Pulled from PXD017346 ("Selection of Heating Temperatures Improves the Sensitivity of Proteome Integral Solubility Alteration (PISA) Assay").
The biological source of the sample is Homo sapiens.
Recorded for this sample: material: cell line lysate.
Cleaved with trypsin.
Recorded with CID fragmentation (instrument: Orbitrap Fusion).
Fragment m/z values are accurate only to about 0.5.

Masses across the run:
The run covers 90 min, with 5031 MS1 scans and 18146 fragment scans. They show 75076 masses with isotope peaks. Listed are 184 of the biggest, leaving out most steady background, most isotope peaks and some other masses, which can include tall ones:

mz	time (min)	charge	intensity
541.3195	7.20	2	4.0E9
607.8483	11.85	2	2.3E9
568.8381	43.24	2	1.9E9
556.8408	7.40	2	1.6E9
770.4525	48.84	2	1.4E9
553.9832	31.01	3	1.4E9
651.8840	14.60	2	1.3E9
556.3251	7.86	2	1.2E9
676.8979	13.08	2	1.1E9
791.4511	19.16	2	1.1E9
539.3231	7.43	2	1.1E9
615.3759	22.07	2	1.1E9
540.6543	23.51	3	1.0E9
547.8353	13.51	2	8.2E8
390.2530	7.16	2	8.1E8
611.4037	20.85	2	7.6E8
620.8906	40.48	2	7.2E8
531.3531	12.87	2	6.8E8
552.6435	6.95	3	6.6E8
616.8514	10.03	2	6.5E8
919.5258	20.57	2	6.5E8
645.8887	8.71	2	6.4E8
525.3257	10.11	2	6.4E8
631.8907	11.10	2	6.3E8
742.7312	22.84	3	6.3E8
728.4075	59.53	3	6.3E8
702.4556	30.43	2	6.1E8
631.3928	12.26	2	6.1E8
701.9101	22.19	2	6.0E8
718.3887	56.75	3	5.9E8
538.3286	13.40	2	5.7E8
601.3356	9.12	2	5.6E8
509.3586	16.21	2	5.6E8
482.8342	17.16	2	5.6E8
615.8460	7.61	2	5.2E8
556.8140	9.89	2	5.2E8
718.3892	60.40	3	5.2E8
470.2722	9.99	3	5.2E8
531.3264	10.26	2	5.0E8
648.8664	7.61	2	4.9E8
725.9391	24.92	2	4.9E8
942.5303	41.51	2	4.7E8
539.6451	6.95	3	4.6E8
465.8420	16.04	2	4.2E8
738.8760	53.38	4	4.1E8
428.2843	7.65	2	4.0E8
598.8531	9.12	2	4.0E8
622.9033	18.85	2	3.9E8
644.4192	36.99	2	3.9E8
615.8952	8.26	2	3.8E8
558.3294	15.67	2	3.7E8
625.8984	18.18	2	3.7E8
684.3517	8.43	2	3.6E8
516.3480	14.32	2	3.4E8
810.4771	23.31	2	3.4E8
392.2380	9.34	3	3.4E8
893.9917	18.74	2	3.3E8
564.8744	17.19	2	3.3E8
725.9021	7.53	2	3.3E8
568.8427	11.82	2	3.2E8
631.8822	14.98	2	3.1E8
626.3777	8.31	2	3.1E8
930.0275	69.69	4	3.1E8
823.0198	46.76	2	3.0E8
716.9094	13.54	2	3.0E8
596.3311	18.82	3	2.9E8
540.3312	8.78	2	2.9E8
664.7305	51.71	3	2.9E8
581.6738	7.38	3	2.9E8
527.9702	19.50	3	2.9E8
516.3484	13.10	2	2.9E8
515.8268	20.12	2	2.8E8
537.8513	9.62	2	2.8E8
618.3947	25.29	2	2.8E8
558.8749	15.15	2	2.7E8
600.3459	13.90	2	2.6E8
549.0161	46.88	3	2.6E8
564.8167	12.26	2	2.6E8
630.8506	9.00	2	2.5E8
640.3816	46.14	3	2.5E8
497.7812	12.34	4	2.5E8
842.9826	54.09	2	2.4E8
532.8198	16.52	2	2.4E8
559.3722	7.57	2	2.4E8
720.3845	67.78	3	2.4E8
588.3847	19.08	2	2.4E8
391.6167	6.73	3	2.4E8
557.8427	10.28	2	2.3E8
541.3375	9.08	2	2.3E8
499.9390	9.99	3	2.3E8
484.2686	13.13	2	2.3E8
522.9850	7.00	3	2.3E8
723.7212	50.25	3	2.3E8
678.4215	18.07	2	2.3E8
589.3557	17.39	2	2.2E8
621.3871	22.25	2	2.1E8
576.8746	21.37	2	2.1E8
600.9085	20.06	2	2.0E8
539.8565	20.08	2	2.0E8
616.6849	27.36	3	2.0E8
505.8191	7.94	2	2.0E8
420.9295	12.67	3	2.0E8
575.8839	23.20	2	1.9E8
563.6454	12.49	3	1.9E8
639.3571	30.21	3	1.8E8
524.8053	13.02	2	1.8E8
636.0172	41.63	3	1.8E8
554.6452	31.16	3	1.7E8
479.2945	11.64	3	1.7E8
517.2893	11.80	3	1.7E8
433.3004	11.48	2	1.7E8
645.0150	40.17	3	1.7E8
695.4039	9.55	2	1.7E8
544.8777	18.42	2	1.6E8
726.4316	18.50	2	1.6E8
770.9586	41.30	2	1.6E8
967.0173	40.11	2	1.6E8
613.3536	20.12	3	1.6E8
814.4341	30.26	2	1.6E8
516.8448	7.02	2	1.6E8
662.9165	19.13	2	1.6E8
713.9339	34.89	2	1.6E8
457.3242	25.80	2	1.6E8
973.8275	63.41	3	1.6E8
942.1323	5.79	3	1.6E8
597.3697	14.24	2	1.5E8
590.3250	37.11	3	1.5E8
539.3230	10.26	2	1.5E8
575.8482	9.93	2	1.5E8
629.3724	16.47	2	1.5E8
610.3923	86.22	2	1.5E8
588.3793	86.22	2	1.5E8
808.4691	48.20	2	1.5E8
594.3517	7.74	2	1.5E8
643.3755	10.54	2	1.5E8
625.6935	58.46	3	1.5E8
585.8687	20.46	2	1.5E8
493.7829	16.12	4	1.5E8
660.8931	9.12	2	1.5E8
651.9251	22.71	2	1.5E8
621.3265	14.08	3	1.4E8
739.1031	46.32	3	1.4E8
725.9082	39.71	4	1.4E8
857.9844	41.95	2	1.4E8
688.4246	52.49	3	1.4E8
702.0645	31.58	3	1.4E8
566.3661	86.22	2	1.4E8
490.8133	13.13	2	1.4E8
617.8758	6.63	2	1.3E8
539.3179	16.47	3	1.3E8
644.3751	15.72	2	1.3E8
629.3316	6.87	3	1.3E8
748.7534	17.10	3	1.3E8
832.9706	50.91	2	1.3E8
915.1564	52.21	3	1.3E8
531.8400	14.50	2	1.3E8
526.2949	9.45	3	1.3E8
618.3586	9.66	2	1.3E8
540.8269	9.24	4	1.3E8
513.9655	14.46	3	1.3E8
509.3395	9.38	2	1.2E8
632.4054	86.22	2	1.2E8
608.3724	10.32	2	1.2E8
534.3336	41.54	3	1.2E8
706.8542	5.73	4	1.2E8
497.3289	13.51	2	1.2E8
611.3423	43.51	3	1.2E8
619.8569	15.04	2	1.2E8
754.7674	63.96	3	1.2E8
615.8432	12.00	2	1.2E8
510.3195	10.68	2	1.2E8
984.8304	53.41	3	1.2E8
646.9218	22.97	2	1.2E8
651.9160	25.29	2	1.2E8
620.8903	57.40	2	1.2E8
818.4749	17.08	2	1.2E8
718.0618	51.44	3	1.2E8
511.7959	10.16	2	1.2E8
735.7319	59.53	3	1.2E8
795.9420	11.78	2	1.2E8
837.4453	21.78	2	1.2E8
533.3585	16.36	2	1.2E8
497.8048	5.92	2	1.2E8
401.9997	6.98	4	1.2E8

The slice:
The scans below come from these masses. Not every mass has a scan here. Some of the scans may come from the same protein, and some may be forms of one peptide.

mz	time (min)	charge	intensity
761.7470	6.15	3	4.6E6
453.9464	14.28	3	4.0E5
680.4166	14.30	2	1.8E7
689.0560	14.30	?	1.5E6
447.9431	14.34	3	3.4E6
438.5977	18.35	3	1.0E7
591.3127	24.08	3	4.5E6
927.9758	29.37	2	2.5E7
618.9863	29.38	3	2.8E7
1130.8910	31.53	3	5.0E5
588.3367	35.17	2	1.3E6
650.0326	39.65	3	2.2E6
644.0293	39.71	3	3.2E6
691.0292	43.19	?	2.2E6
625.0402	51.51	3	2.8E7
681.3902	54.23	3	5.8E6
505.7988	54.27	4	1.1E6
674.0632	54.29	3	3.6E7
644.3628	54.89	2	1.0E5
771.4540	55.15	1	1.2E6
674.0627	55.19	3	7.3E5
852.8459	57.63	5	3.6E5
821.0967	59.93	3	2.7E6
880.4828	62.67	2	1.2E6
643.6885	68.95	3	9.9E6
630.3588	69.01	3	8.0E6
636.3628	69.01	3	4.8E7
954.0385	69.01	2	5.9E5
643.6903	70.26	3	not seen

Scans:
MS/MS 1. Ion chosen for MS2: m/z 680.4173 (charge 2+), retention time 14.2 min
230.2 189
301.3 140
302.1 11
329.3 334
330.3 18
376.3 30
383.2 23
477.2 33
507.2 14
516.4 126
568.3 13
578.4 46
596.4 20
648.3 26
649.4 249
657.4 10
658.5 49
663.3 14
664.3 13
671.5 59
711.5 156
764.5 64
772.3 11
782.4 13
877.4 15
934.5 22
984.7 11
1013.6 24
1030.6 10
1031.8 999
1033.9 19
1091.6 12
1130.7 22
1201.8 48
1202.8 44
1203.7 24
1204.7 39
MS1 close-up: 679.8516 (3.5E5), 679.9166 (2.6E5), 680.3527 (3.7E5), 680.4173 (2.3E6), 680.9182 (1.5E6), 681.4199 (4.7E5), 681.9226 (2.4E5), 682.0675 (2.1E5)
Assignments:
376.3 → y(1)
477.2 → y(2)
649.4 → y(4)
383.2 → y(5)^2
934.5 → y(7)
1031.8 → y(8)
516.4 → y(8)^2
329.3 → b(1)
596.4 → b(4)
711.5 → b(5)
984.7 → b(8)
1013.6 → y(8)-18
301.3 → a(1)
671.5 → parent-18^2
What it could be:
#1 (+229.16)-VPGIDATTK(+229.16) - 99%

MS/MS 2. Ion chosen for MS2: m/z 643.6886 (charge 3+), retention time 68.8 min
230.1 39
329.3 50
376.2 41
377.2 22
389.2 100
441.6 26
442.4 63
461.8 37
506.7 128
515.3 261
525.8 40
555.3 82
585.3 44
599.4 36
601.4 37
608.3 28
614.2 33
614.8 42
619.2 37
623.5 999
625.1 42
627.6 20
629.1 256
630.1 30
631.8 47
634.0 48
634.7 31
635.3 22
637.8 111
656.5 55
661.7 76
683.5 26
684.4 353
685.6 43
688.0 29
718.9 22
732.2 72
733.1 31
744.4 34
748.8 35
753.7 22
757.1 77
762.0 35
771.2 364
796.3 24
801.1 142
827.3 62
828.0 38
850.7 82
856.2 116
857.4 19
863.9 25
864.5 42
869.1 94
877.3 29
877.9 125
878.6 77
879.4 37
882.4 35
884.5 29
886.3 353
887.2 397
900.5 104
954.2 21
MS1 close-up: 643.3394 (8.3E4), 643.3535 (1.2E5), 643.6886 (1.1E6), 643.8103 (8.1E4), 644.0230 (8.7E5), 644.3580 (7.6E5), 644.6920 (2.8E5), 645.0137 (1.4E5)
Assignments: no ion series assigned
What it could be: no confident match

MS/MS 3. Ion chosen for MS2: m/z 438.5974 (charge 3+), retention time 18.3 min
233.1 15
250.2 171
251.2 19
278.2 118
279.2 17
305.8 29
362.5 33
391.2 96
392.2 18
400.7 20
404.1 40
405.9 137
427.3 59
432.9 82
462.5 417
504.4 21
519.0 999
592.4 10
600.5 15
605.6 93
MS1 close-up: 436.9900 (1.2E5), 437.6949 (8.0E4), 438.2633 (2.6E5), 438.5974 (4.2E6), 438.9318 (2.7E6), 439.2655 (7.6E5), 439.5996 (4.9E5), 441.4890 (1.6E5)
Assignments:
305.8 → y(3)^2
362.5 → y(4)^2
405.9 → y(5)^2
462.5 → y(6)^2
519.0 → y(7)^2
400.7 → y(8)^3
278.2 → b(2)
391.2 → b(3)
504.4 → b(4)
250.2 → a(2)
432.9 → parent-18^3
392.2 → b(3) M+1
What it could be:
#1 NYLLSLPHK(+229.16) - 99%

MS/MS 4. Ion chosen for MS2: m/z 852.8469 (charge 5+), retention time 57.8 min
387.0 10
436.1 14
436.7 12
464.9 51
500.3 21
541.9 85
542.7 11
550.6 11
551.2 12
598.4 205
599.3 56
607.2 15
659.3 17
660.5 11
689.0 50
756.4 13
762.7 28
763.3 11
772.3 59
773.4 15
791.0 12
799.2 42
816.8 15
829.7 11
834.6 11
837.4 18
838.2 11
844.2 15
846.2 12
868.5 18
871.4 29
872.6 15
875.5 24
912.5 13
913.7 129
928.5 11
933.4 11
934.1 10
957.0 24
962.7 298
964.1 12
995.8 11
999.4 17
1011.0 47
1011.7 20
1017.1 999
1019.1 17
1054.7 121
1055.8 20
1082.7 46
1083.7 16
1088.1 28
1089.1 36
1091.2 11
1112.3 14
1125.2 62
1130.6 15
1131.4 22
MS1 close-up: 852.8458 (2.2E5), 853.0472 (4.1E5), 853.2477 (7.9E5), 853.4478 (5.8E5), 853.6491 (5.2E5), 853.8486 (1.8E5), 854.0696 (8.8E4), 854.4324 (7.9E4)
Assignments:
799.2 → y(20)^3
962.7 → y(24)^3
1054.7 → y(26)^3
1088.1 → y(27)^3
772.3 → b(5)
871.4 → b(6)
598.4 → b(10)-18^2
773.4 → b(5) M+1
872.6 → b(6) M+1
What it could be:
#1 (+229.16)-EGDQIVGATIYFDNLQSGEVTQLLNTM(+15.99)GHHTVGLK(+229.16) - 90%

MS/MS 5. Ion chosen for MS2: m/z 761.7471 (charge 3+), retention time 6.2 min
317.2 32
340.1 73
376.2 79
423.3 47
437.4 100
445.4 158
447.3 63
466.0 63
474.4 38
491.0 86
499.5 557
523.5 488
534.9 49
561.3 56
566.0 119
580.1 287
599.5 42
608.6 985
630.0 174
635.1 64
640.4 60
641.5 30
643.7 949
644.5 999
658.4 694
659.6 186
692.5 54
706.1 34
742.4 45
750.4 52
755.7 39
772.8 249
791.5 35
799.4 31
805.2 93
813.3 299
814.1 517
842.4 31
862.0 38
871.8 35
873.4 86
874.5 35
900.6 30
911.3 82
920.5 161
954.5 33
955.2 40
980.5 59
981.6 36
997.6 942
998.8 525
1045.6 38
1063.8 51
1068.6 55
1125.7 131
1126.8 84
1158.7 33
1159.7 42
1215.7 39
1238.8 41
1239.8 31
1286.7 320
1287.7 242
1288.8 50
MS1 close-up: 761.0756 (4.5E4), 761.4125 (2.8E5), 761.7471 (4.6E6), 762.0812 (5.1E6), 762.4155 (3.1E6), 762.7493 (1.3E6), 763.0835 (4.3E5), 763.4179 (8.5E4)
Assignments:
376.2 → y(1)
447.3 → y(2)
561.3 → y(3)
658.4 → y(4)
772.8 → y(5)
900.6 → y(6)
997.6 → y(7)
499.5 → y(7)^2
1068.6 → y(8)
534.9 → y(8)^2
1125.7 → y(9)
1238.8 → y(10)
706.1 → y(12)^2
920.5 → y(16)^2
317.2 → b(1)
445.4 → b(2)
873.4 → b(6)
437.4 → b(6)^2
1045.6 → b(8)
523.5 → b(8)^2
1158.7 → b(9)
580.1 → b(9)^2
1215.7 → b(10)
608.6 → b(10)^2
1286.7 → b(11)
643.7 → b(11)^2
692.5 → b(12)^2
813.3 → b(14)^2
862.0 → b(15)^2
954.5 → b(17)^2
640.4 → y(4)-18
911.3 → y(16)-18^2 or y(16)-17^2
659.6 → y(4) M+1
874.5 → b(6) M+1
1126.8 → y(9) M+1
1239.8 → y(10) M+1
1287.7 → b(11) M+1
What it could be:
#1 (+229.16)-SQPPPHGDLGAPQNPNAK(+229.16) - 99%

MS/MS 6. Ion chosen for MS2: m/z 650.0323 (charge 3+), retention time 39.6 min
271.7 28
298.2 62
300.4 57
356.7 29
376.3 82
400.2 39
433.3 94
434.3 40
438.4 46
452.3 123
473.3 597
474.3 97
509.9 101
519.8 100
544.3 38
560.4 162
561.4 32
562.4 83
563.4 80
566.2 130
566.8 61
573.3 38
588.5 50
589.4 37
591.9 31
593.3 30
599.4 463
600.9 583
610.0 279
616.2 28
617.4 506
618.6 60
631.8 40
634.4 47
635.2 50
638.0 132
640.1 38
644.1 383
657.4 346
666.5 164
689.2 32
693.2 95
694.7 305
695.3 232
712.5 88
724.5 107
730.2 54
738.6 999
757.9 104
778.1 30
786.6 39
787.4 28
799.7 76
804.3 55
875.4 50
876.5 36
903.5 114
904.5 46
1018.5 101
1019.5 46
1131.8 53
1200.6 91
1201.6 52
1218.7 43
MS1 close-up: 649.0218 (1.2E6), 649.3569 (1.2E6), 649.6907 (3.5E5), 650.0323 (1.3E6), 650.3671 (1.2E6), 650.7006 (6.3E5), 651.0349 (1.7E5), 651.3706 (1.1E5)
Assignments:
376.3 → y(1)
473.3 → y(2)
560.4 → y(3)
617.4 → y(4)
804.3 → b(5)
903.5 → b(6)
452.3 → b(6)^2
1018.5 → b(7)
509.9 → b(7)^2
566.2 → b(8)^2
1218.7 → b(9)
610.0 → b(9)^2
666.5 → b(10)^2
695.3 → b(11)^2
738.6 → b(12)^2
599.4 → y(4)-18
712.5 → y(5)-18
1200.6 → b(9)-18
600.9 → b(9)-18^2
657.4 → b(10)-18^2
644.1 → parent-18^3
474.3 → y(2) M+1
618.6 → y(4) M+1
904.5 → b(6) M+1
1019.5 → b(7) M+1
What it could be:
#1 (+229.16)-ISMQDVDLSLGSPK(+229.16) - 99%

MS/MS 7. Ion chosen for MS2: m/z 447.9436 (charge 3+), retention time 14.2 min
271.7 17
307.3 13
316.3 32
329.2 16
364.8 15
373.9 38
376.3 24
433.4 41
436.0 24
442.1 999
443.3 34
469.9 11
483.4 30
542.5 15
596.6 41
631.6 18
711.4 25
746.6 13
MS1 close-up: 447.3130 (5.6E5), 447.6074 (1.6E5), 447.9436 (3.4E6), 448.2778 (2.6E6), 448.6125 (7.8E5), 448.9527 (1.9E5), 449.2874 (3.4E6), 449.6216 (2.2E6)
Compared with scan 1, the neutral mass is about 18.01 Da lighter. Shared peaks include scan 1's b(4), b(5) and y(1). Moved by the same mass, divided by the ion's charge: scan 1's y(5)^2 to 373.9.
Assignments:
376.3 → y(1)
316.3 → y(4)^2
373.9 → y(5)^2
483.4 → b(3)
596.6 → b(4)
711.4 → b(5)
433.4 → b(7)^2
442.1 → parent-18^3
What it could be:
#1 (+229.16)-VPGIDAT(-18.01)TK(+229.16) - 60%
#2 (+229.16)-VPGIDATT(-18.01)K(+229.16) - 25%

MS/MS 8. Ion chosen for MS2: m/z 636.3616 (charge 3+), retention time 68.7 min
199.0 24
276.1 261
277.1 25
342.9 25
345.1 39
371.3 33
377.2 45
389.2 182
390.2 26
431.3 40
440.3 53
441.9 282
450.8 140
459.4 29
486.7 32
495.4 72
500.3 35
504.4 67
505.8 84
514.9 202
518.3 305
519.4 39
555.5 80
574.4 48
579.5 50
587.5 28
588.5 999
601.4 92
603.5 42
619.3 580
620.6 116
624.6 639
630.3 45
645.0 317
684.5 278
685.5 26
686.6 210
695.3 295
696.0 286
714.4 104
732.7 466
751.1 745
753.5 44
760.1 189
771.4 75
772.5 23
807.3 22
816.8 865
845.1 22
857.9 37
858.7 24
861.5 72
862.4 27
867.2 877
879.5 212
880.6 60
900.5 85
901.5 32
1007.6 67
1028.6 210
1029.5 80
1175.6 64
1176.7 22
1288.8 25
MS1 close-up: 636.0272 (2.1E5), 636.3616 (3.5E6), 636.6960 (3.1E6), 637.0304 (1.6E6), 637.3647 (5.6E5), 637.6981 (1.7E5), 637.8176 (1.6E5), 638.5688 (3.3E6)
Assignments:
276.1 → y(2)
389.2 → y(3)
518.3 → y(4)
619.3 → y(5)
879.5 → y(7)
440.3 → y(7)^2
1007.6 → y(8)
504.4 → y(8)^2
555.5 → b(3)
684.5 → b(4)
771.4 → b(5)
900.5 → b(6)
450.8 → b(6)^2
1028.6 → b(7)
514.9 → b(7)^2
1175.6 → b(8)
588.5 → b(8)^2
1288.8 → b(9)
645.0 → b(9)^2
695.3 → b(10)^2
760.1 → b(11)^2
816.8 → b(12)^2
867.2 → b(13)^2
371.3 → y(3)-18
500.3 → y(4)-18
601.4 → y(5)-18
714.4 → y(6)-18
861.5 → y(7)-18
431.3 → y(7)-18^2
495.4 → y(8)-18^2
753.5 → b(5)-18
505.8 → b(7)-18^2
579.5 → b(8)-18^2
686.6 → b(10)-18^2
751.1 → b(11)-18^2
857.9 → b(13)-18^2
390.2 → y(3) M+1
519.4 → y(4) M+1
685.5 → b(4) M+1
772.5 → b(5) M+1
880.6 → y(7) M+1
901.5 → b(6) M+1
1029.5 → b(7) M+1
1176.7 → b(8) M+1
What it could be:
#1 (+229.16)-VLLESEQFLTELTR - 99%

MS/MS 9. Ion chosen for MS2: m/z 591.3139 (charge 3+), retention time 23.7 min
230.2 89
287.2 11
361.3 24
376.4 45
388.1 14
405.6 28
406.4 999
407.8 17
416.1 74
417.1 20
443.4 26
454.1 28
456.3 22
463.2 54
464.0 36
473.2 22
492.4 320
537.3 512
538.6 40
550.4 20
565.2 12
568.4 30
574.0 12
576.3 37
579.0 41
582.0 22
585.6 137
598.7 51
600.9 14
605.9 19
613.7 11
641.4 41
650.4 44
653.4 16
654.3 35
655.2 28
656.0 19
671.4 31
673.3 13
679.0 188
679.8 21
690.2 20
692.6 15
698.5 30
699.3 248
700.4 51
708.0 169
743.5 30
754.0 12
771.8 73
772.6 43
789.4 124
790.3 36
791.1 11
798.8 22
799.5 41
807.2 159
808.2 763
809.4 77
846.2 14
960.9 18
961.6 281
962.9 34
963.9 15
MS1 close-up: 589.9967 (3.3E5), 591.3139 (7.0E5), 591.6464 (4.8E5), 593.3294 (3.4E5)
Assignments:
463.2 → y(2)
576.3 → y(3)
789.4 → y(5)
537.3 → y(7)^2
650.4 → y(9)^2
679.0 → y(10)^2
416.1 → b(2)
473.2 → b(3)
699.3 → b(5)
492.4 → b(7)^2
598.7 → b(9)^2
585.6 → parent-18^3
417.1 → b(2) M+1
700.4 → b(5) M+1
790.3 → y(5) M+1
What it could be:
#1 (+229.16)-GEGPEFDVNLSK(+229.16) and a sodium ion in place of a proton (+21.982 Da), position not fixed by the fragments - 90%

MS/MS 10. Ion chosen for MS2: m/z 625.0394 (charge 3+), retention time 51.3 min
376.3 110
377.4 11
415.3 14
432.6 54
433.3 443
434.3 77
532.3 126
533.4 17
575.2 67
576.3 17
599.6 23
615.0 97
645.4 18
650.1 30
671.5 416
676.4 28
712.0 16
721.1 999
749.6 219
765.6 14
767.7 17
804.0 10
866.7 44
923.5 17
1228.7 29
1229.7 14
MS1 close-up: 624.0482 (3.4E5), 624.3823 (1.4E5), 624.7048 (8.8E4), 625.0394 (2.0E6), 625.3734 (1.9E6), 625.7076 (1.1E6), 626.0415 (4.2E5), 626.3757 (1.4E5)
Assignments: no ion series assigned
What it could be: no reliable match

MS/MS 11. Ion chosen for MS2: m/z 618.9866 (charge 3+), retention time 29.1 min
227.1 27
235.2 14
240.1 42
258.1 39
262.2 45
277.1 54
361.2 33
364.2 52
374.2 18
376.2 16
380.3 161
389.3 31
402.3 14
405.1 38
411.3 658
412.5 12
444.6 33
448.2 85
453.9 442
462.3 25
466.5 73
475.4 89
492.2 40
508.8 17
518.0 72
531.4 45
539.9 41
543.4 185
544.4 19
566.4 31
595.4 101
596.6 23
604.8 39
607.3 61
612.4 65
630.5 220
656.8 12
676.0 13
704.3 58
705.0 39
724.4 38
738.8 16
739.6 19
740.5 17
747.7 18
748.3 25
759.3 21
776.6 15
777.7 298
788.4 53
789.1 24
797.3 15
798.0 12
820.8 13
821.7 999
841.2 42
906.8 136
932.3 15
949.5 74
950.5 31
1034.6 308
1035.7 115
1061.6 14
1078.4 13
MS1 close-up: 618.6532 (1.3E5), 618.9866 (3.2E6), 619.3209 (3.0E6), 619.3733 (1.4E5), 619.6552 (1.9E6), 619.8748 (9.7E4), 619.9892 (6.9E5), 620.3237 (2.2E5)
Assignments:
262.2 → y(2)
361.2 → y(3)
448.2 → y(4)
595.4 → y(5)
724.4 → y(6)
821.7 → y(7)
411.3 → y(7)^2
949.5 → y(8)
475.4 → y(8)^2
539.9 → y(9)^2
543.4 → b(3)
630.5 → b(4)
777.7 → b(5)
906.8 → b(6)
453.9 → b(6)^2
1034.6 → b(7)
518.0 → b(7)^2
566.4 → b(8)^2
841.2 → b(13)^2
612.4 → b(4)-18
544.4 → b(3) M+1
950.5 → y(8) M+1
1035.7 → b(7) M+1
What it could be:
#1 (+229.16)-DVVSFEQPEFSVSR - 99%

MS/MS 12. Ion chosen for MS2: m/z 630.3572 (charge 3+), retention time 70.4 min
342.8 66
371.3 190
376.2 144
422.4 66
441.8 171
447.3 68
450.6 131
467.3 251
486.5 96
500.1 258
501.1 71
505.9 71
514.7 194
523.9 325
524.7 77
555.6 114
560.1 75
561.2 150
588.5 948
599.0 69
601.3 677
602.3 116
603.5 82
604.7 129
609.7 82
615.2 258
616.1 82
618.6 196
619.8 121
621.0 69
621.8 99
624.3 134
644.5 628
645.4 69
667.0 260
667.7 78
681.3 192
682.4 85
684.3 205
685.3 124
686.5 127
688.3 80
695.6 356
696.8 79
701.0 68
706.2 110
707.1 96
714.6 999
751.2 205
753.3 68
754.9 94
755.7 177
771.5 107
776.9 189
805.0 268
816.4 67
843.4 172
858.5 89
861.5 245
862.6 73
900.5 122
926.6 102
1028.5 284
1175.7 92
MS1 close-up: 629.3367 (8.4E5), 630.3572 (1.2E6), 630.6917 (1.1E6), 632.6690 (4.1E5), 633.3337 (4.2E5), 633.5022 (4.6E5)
Against scan 8, the neutral mass is about 18.01 Da lighter. The peaks in common include that scan's b(5), b(6), b(7), b(7)^2, b(8), b(8)^2, b(10)^2 and b(12)^2. Shifted by that mass: scan 8's y(3) to 371.3, y(4) to 500.1, y(5) to 601.3, y(7) to 861.5.
Assignments:
371.3 → y(3)
500.1 → y(4)
601.3 → y(5)
714.6 → y(6)
861.5 → y(7)
667.7 → y(11)^2
684.3 → b(4)
771.5 → b(5)
900.5 → b(6)
1028.5 → b(7)
514.7 → b(7)^2
1175.7 → b(8)
588.5 → b(8)^2
644.5 → b(9)^2
695.6 → b(10)^2
816.4 → b(12)^2
422.4 → y(7)-18^2
753.3 → b(5)-18
505.9 → b(7)-18^2
686.5 → b(10)-18^2
624.3 → parent-18^3
501.1 → y(4) M+1
602.3 → y(5) M+1
862.6 → y(7) M+1
What it could be:
#1 (+229.16)-VLLESEQFLTELT(-18.01)R - 70%
#2 (+229.16)-VLLESEQFLT(-18.01)ELTR - 10%
#3 (+229.16)-VLLESEQFLTE(-18.01)LTR - 5%

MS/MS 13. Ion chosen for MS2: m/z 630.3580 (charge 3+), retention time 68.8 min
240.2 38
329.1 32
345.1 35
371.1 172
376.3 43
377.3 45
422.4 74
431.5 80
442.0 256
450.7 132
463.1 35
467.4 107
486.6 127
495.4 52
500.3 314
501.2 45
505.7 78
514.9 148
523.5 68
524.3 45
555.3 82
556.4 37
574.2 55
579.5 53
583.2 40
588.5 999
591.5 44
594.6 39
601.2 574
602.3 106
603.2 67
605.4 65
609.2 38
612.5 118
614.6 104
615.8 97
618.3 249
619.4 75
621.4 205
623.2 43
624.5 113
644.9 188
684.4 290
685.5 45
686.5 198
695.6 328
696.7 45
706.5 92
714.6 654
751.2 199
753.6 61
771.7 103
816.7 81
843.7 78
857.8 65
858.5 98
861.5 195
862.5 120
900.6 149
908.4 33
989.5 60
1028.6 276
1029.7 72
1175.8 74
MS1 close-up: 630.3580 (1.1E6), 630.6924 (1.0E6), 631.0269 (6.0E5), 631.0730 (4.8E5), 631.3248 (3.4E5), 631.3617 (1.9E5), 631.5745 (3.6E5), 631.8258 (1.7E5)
Relative to scan 8, this peptide measures about 18.01 Da lighter. Recurring here: that scan's b(6)^2, b(7), b(7)^2, b(8), b(8)^2, b(9)^2, b(10)^2 and b(12)^2. Moved by the same mass, divided by the ion's charge: that scan's b(13)^2 to 858.5, y(3) to 371.1, y(4) to 500.3, y(5) to 601.2, y(7) to 861.5.
Assignments:
371.1 → y(3)
500.3 → y(4)
601.2 → y(5)
714.6 → y(6)
861.5 → y(7)
431.5 → y(7)^2
989.5 → y(8)
495.4 → y(8)^2
329.1 → b(1)
555.3 → b(3)
684.4 → b(4)
900.6 → b(6)
450.7 → b(6)^2
1028.6 → b(7)
514.9 → b(7)^2
1175.8 → b(8)
588.5 → b(8)^2
644.9 → b(9)^2
695.6 → b(10)^2
816.7 → b(12)^2
858.5 → b(13)^2
240.2 → y(2)-18
505.7 → b(7)-18^2
579.5 → b(8)-18^2
686.5 → b(10)-18^2
751.2 → b(11)-18^2
624.5 → parent-18^3
501.2 → y(4) M+1
556.4 → b(3) M+1
602.3 → y(5) M+1
685.5 → b(4) M+1
862.5 → y(7) M+1
1029.7 → b(7) M+1
What it could be:
#1 (+229.16)-VLLESEQFLTELT(-18.01)R - 60%
#2 (+229.16)-VLLESEQFLT(-18.01)ELTR - 20%
#3 (+229.16)-VLLESEQFLTE(-18.01)LTR - 5%

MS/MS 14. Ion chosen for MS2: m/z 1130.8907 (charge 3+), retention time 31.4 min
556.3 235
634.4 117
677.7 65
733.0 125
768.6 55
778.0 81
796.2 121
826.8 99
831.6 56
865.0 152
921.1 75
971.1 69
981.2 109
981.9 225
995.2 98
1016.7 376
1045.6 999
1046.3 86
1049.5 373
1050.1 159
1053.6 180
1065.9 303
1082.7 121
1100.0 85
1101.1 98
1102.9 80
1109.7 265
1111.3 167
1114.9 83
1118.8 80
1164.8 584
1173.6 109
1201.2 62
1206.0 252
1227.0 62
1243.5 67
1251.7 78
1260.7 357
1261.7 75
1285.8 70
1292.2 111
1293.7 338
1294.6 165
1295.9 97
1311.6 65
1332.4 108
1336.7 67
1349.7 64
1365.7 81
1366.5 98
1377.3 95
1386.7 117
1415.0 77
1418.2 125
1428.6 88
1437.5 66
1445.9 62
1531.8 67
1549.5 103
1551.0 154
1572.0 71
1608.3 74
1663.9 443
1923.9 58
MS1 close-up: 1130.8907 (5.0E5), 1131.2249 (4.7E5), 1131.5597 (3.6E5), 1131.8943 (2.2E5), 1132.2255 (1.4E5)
Assignments:
634.4 → y(5)
1045.6 → y(10)
1173.6 → y(11)
1260.7 → y(12)
921.1 → y(18)^2
1049.5 → y(20)^2
1100.0 → y(21)^2
1206.0 → y(23)^2
1418.2 → y(28)^2
556.3 → b(3)
1293.7 → b(11)
1551.0 → b(13)
1663.9 → b(14)
981.2 → b(17)^2
1016.7 → b(18)^2
1065.9 → b(19)^2
1109.7 → b(20)^2
1415.0 → b(27)^2
1332.4 → y(26)-18^2
1164.8 → b(21)-18^2
1261.7 → y(12) M+1
1294.6 → b(11) M+1
What it could be:
#1 (+229.16)-TPQPGSPSPNTPC(+57.02)LPEAAVSQPGSAVASDWR - 90%

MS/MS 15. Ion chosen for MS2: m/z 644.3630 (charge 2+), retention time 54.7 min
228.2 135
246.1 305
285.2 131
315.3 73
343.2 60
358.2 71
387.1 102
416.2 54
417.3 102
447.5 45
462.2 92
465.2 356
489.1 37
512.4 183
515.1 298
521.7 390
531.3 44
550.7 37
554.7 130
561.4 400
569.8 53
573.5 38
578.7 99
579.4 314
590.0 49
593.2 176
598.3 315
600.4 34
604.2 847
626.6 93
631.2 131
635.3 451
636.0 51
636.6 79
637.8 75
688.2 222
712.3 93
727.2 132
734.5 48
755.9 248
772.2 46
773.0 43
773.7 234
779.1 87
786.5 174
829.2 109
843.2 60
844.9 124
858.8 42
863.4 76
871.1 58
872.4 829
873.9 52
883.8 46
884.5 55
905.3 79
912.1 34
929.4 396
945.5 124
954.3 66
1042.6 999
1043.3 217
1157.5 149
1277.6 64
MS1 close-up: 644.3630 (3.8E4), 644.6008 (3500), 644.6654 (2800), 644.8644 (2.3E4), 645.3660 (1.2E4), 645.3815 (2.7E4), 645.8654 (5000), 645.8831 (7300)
Assignments:
246.1 → y(2)
416.2 → y(4)
515.1 → y(5)
727.2 → y(7)
945.5 → y(9)
343.2 → b(1)
561.4 → b(3)
872.4 → b(6)
929.4 → b(7)
1042.6 → b(8)
228.2 → y(2)-18
315.3 → a(1)
635.3 → parent-18^2
What it could be:
#1 (+229.16)-ISMPDVGLNL - 99%

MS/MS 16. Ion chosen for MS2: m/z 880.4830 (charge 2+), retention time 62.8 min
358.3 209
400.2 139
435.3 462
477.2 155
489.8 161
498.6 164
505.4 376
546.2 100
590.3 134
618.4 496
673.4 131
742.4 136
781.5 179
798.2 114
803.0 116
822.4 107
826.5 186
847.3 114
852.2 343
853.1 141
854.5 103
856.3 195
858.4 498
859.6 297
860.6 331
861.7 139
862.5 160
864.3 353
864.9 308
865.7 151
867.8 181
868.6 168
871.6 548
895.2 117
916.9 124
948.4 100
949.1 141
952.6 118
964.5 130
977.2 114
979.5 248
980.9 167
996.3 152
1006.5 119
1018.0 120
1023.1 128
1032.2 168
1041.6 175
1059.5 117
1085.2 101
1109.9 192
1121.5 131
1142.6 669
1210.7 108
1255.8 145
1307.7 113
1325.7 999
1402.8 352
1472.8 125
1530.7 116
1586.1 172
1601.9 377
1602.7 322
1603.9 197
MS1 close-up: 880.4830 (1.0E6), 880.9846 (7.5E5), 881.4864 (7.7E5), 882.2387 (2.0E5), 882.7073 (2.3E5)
Assignments:
435.3 → y(3)
1142.6 → y(9)
1255.8 → y(10)
1402.8 → y(11)
358.3 → b(2)
505.4 → b(3)
618.4 → b(4)
781.5 → b(5)
1210.7 → b(9)
1325.7 → b(10)
1472.8 → b(11)
1307.7 → b(10)-18
871.6 → parent-18^2
What it could be:
#1 (+229.16)-GAFIYNTLTDFIR - 99%

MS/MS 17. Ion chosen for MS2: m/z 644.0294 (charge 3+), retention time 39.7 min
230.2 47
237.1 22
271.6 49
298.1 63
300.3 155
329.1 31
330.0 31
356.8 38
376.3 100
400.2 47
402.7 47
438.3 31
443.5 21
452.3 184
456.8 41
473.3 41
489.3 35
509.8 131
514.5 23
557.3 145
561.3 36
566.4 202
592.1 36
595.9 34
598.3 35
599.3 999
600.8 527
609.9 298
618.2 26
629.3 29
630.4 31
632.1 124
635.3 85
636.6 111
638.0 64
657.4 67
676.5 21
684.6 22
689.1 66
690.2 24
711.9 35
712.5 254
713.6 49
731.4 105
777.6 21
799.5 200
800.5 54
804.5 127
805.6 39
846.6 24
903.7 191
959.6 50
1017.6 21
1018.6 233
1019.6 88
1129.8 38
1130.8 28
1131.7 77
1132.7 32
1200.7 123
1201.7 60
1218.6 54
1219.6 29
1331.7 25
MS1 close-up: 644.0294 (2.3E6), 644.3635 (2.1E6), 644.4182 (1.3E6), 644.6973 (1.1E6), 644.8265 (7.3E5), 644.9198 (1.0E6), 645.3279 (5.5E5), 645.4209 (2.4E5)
Compared with scan 6, the neutral mass is about 18.01 Da lighter. Shared peaks include that scan's b(6)^2, b(7), b(7)^2, b(8)^2, b(9), b(9)^2, y(1) and y(2). Shifted by that mass: that scan's y(4) to 599.3.
Assignments:
376.3 → y(1)
473.3 → y(2)
599.3 → y(4)
300.3 → y(4)^2
712.5 → y(5)
356.8 → y(5)^2
799.5 → y(6)
456.8 → y(7)^2
514.5 → y(8)^2
561.3 → b(3)
804.5 → b(5)
452.3 → b(6)^2
1018.6 → b(7)
509.8 → b(7)^2
1131.7 → b(8)
566.4 → b(8)^2
1218.6 → b(9)
609.9 → b(9)^2
1331.7 → b(10)
557.3 → b(8)-18^2
1200.7 → b(9)-18
600.8 → b(9)-18^2
657.4 → b(10)-18^2
713.6 → y(5) M+1
800.5 → y(6) M+1
805.6 → b(5) M+1
1019.6 → b(7) M+1
1132.7 → b(8) M+1
1219.6 → b(9) M+1
What it could be:
#1 (+229.16)-ISMQDVDLSLGS(-18.01)PK(+229.16) - 90%

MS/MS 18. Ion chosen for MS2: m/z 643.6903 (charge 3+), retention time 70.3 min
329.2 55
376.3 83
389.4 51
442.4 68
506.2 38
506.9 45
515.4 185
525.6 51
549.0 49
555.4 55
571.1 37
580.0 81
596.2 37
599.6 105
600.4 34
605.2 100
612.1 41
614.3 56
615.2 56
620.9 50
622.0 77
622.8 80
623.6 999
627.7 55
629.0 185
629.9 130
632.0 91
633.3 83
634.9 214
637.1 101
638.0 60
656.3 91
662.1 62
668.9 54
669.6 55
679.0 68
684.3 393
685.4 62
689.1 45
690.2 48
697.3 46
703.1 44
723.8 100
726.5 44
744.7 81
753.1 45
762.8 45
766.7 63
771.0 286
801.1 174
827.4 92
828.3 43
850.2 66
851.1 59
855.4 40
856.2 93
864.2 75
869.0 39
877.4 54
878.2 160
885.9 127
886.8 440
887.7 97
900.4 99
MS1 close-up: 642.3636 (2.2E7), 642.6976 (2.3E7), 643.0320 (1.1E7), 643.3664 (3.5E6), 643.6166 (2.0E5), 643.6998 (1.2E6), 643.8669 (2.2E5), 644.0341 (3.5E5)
Assignments: no ion series assigned
What it could be: unidentified

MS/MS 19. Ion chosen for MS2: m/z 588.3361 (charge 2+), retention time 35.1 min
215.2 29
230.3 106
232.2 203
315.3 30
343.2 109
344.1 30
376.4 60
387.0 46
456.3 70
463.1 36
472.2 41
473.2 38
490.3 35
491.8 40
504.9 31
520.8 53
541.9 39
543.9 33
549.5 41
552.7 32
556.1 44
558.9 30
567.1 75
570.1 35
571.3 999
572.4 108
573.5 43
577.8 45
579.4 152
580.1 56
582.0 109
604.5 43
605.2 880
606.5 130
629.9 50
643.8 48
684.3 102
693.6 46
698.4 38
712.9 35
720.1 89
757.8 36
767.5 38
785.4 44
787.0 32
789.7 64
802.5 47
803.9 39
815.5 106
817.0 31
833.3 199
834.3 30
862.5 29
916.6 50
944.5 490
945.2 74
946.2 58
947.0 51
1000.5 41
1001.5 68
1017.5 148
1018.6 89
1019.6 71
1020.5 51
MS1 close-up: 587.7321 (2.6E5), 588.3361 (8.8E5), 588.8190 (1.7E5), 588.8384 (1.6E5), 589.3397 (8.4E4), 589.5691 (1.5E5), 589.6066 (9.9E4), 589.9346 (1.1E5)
Assignments:
232.2 → y(2)
605.2 → y(5)
720.1 → y(6)
833.3 → y(7)
343.2 → b(1)
456.3 → b(2)
571.3 → b(3)
684.3 → b(4)
815.5 → b(5)
944.5 → b(6)
1001.5 → b(7)
579.4 → parent-18^2
572.4 → b(3) M+1
834.3 → y(7) M+1
What it could be:
#1 (+229.16)-ILDLMEGR - 99%

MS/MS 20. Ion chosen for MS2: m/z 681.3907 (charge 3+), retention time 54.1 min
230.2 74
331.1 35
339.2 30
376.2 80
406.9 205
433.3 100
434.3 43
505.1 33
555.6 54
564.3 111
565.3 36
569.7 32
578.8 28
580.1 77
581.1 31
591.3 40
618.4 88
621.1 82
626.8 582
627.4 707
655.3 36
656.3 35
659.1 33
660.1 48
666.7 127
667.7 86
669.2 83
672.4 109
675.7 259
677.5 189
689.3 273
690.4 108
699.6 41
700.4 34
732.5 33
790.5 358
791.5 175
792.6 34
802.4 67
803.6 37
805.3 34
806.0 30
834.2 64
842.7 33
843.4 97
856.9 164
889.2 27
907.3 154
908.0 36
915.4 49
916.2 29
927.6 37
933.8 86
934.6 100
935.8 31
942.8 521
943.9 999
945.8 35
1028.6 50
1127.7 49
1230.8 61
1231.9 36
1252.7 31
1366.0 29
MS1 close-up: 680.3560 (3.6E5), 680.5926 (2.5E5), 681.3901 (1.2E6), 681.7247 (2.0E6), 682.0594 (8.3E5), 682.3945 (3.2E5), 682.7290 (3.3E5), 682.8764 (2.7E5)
Assignments:
376.2 → y(1)
433.3 → y(2)
339.2 → y(4)^2
790.5 → y(5)
927.6 → y(6)
1028.6 → y(7)
1127.7 → y(8)
564.3 → y(8)^2
621.1 → y(9)^2
856.9 → y(14)^2
331.1 → b(1)
689.3 → b(5)
802.4 → b(6)
915.4 → b(7)
1252.7 → b(10)
626.8 → b(10)^2
677.5 → y(4) or y(10)^2
675.7 → parent-18^3
690.4 → b(5) M+1
791.5 → y(5) M+1
What it could be:
#1 (+229.16)-TGSVDIIVTDLPFGK(+229.16), carrying a sodium ion in place of a proton (+21.982 Da) at an undetermined site - 90%

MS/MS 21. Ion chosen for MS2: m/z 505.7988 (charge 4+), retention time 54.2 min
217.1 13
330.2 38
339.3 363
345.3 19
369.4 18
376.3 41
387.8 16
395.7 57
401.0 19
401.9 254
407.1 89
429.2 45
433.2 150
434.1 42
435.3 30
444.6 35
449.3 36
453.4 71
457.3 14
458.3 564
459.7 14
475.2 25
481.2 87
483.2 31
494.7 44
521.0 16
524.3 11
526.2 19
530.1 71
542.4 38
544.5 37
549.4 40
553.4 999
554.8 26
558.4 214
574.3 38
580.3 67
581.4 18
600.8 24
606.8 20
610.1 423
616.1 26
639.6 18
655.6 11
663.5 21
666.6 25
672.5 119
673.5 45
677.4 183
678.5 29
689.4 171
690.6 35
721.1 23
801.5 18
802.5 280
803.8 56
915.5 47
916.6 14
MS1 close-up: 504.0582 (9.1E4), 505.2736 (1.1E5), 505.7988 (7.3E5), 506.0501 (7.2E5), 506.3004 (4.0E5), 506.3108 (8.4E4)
Compared with scan 20, this peptide measures about 21.98 Da lighter. Recurring here: that scan's b(5), b(6), b(7), y(1), y(2) and y(4)^2. Moved by the same mass, divided by the ion's charge: scan 20's y(8)^2 to 553.4, y(9)^2 to 610.1.
Assignments:
376.3 → y(1)
433.2 → y(2)
580.3 → y(3)
677.4 → y(4)
339.3 → y(4)^2
553.4 → y(8)^2
610.1 → y(9)^2
666.6 → y(10)^2
475.2 → b(3)
574.3 → b(4)
689.4 → b(5)
802.5 → b(6)
401.9 → b(6)^2
915.5 → b(7)
458.3 → b(7)^2
558.4 → b(9)^2
672.5 → b(11)^2
721.1 → b(12)^2
434.1 → y(2) M+1
581.4 → y(3) M+1
678.5 → y(4) M+1
690.6 → b(5) M+1
916.6 → b(7) M+1
What it could be:
#1 (+229.16)-TGSVDIIVTDLPFGK(+229.16) - 99%

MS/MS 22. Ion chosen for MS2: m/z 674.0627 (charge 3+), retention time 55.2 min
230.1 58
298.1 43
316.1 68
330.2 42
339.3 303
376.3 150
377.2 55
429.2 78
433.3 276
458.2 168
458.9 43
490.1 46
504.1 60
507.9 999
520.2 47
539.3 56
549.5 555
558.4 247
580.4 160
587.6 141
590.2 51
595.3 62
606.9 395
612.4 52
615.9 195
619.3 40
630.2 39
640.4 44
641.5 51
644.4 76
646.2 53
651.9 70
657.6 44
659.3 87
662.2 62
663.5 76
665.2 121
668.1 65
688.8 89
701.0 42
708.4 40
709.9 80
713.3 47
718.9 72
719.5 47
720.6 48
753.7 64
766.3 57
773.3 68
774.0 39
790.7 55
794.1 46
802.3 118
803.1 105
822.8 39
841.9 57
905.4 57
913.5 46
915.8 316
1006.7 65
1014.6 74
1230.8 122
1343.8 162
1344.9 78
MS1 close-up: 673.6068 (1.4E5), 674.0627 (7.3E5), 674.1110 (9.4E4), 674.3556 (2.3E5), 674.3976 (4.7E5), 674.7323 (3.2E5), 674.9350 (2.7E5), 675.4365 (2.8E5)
Same neutral mass as scan 21, at another charge. Recurring here: that scan's b(6), b(7)^2, b(9)^2, y(1), y(2), y(3) and y(4)^2.
Assignments:
376.3 → y(1)
433.3 → y(2)
580.4 → y(3)
339.3 → y(4)^2
790.7 → y(5)
1006.7 → y(7)
802.3 → b(6)
458.2 → b(7)^2
1014.6 → b(8)
507.9 → b(8)^2
558.4 → b(9)^2
1230.8 → b(10)
615.9 → b(10)^2
1343.8 → b(11)
549.5 → b(9)-18^2
606.9 → b(10)-18^2
663.5 → b(11)-18^2
377.2 → y(1) M+1
1344.9 → b(11) M+1
What it could be:
#1 (+229.16)-TGSVDIIVTDLPFGK(+229.16) - 99%

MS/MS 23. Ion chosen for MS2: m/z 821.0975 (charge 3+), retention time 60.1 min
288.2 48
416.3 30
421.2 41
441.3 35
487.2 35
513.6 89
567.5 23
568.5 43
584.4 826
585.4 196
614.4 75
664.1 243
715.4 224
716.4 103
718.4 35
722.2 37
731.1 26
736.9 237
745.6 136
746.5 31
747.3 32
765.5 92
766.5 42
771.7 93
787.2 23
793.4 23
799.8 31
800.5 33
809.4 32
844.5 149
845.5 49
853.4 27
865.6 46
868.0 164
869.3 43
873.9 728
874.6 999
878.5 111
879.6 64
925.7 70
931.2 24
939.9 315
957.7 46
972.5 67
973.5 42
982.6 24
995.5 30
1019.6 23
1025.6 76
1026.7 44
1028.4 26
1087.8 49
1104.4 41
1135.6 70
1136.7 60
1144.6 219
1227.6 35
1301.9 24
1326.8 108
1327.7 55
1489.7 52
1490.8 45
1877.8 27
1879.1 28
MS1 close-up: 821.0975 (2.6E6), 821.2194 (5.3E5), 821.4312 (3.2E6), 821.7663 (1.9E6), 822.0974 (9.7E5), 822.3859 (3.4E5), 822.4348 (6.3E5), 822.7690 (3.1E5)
Assignments:
288.2 → y(2)
416.3 → y(3)
584.4 → y(5)
715.4 → y(6)
844.5 → y(7)
972.5 → y(8)
568.5 → y(9)^2
441.3 → b(2)
765.5 → b(5)
878.5 → b(6)
1025.6 → b(7)
513.6 → b(7)^2
1227.6 → b(9)
614.4 → b(9)^2
1326.8 → b(10)
664.1 → b(10)^2
1489.7 → b(11)
745.6 → b(11)^2
809.4 → b(12)^2
873.9 → b(13)^2
1877.8 → b(14)
939.9 → b(14)^2
1087.8 → b(17)^2
1144.6 → b(18)^2
800.5 → b(12)-18^2
736.9 → b(11)-18^2 or b(11)-17^2
585.4 → y(5) M+1
716.4 → y(6) M+1
766.5 → b(5) M+1
845.5 → y(7) M+1
879.6 → b(6) M+1
973.5 → y(8) M+1
1026.7 → b(7) M+1
1327.7 → b(10) M+1
1490.8 → b(11) M+1
What it could be:
#1 (+229.16)-PNPNLLFSDVYQEMPAQLR - 99%

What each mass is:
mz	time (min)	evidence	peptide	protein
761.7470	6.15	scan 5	(+229.16)-SQPPPHGDLGAPQNPNAK(+229.16)	ITGB4
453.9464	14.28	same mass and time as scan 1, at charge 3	(+229.16)-VPGIDATTK(+229.16)	AHNAK
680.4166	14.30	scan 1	(+229.16)-VPGIDATTK(+229.16)	AHNAK
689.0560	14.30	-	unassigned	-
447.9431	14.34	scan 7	(+229.16)-VPGIDAT(-18.01)TK(+229.16) (site uncertain)	AHNAK
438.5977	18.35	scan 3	NYLLSLPHK(+229.16)	MAPK1
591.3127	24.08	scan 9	(+229.16)-GEGPEFDVNLSK(+229.16) with a sodium ion in place of a proton (+21.982 Da) (unlocalised)	AHNAK
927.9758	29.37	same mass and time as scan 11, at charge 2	(+229.16)-DVVSFEQPEFSVSR	ITGB4
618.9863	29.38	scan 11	(+229.16)-DVVSFEQPEFSVSR	ITGB4
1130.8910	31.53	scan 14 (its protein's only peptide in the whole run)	(+229.16)-TPQPGSPSPNTPC(+57.02)LPEAAVSQPGSAVASDWR	TELO2 (rests on one peptide)
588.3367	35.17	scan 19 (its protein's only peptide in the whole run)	(+229.16)-ILDLMEGR	POC1A (rests on one peptide)
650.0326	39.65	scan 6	(+229.16)-ISMQDVDLSLGSPK(+229.16)	AHNAK
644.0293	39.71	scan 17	(+229.16)-ISMQDVDLSLGS(-18.01)PK(+229.16)	AHNAK
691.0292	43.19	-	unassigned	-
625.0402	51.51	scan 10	unassigned	-
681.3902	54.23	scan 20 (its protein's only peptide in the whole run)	(+229.16)-TGSVDIIVTDLPFGK(+229.16) and a sodium ion in place of a proton (+21.982 Da), position not fixed by the fragments	THUMPD3 (rests on one peptide)
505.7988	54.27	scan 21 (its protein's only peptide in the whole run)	(+229.16)-TGSVDIIVTDLPFGK(+229.16)	THUMPD3 (rests on one peptide)
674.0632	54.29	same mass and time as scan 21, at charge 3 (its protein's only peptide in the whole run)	(+229.16)-TGSVDIIVTDLPFGK(+229.16)	THUMPD3 (rests on one peptide)
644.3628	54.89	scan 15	(+229.16)-ISMPDVGLNL	AHNAK
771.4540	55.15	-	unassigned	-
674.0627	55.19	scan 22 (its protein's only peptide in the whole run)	(+229.16)-TGSVDIIVTDLPFGK(+229.16)	THUMPD3 (rests on one peptide)
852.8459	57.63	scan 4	(+229.16)-EGDQIVGATIYFDNLQSGEVTQLLNTM(+15.99)GHHTVGLK(+229.16)	AHNAK
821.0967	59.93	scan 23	(+229.16)-PNPNLLFSDVYQEMPAQLR	BCKDHA
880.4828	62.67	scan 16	(+229.16)-GAFIYNTLTDFIR	TARS3
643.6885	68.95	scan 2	unassigned	-
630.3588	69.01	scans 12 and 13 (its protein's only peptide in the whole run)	(+229.16)-VLLESEQFLTELT(-18.01)R (site uncertain)	SRP14 (rests on one peptide)
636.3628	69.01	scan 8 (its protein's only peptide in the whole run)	(+229.16)-VLLESEQFLTELTR	SRP14 (rests on one peptide)
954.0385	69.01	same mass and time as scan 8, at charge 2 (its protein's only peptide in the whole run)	(+229.16)-VLLESEQFLTELTR	SRP14 (rests on one peptide)
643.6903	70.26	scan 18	unassigned	-

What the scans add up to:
- Scans 1, 4, 6, 7, 9, 15 and 17: 5 peptides of Neuroblast differentiation-associated protein AHNAK (AHNAK, Q09666). These scans cover residues 51-85, 500-513, 1013-1024, 1579-1588 and 5347-5355 of its 5890 residues.
- Scans 5 and 11: 2 peptides of Integrin beta-4 (ITGB4, P16144). These scans cover residues 990-1003 and 1119-1136 of its 1822 residues.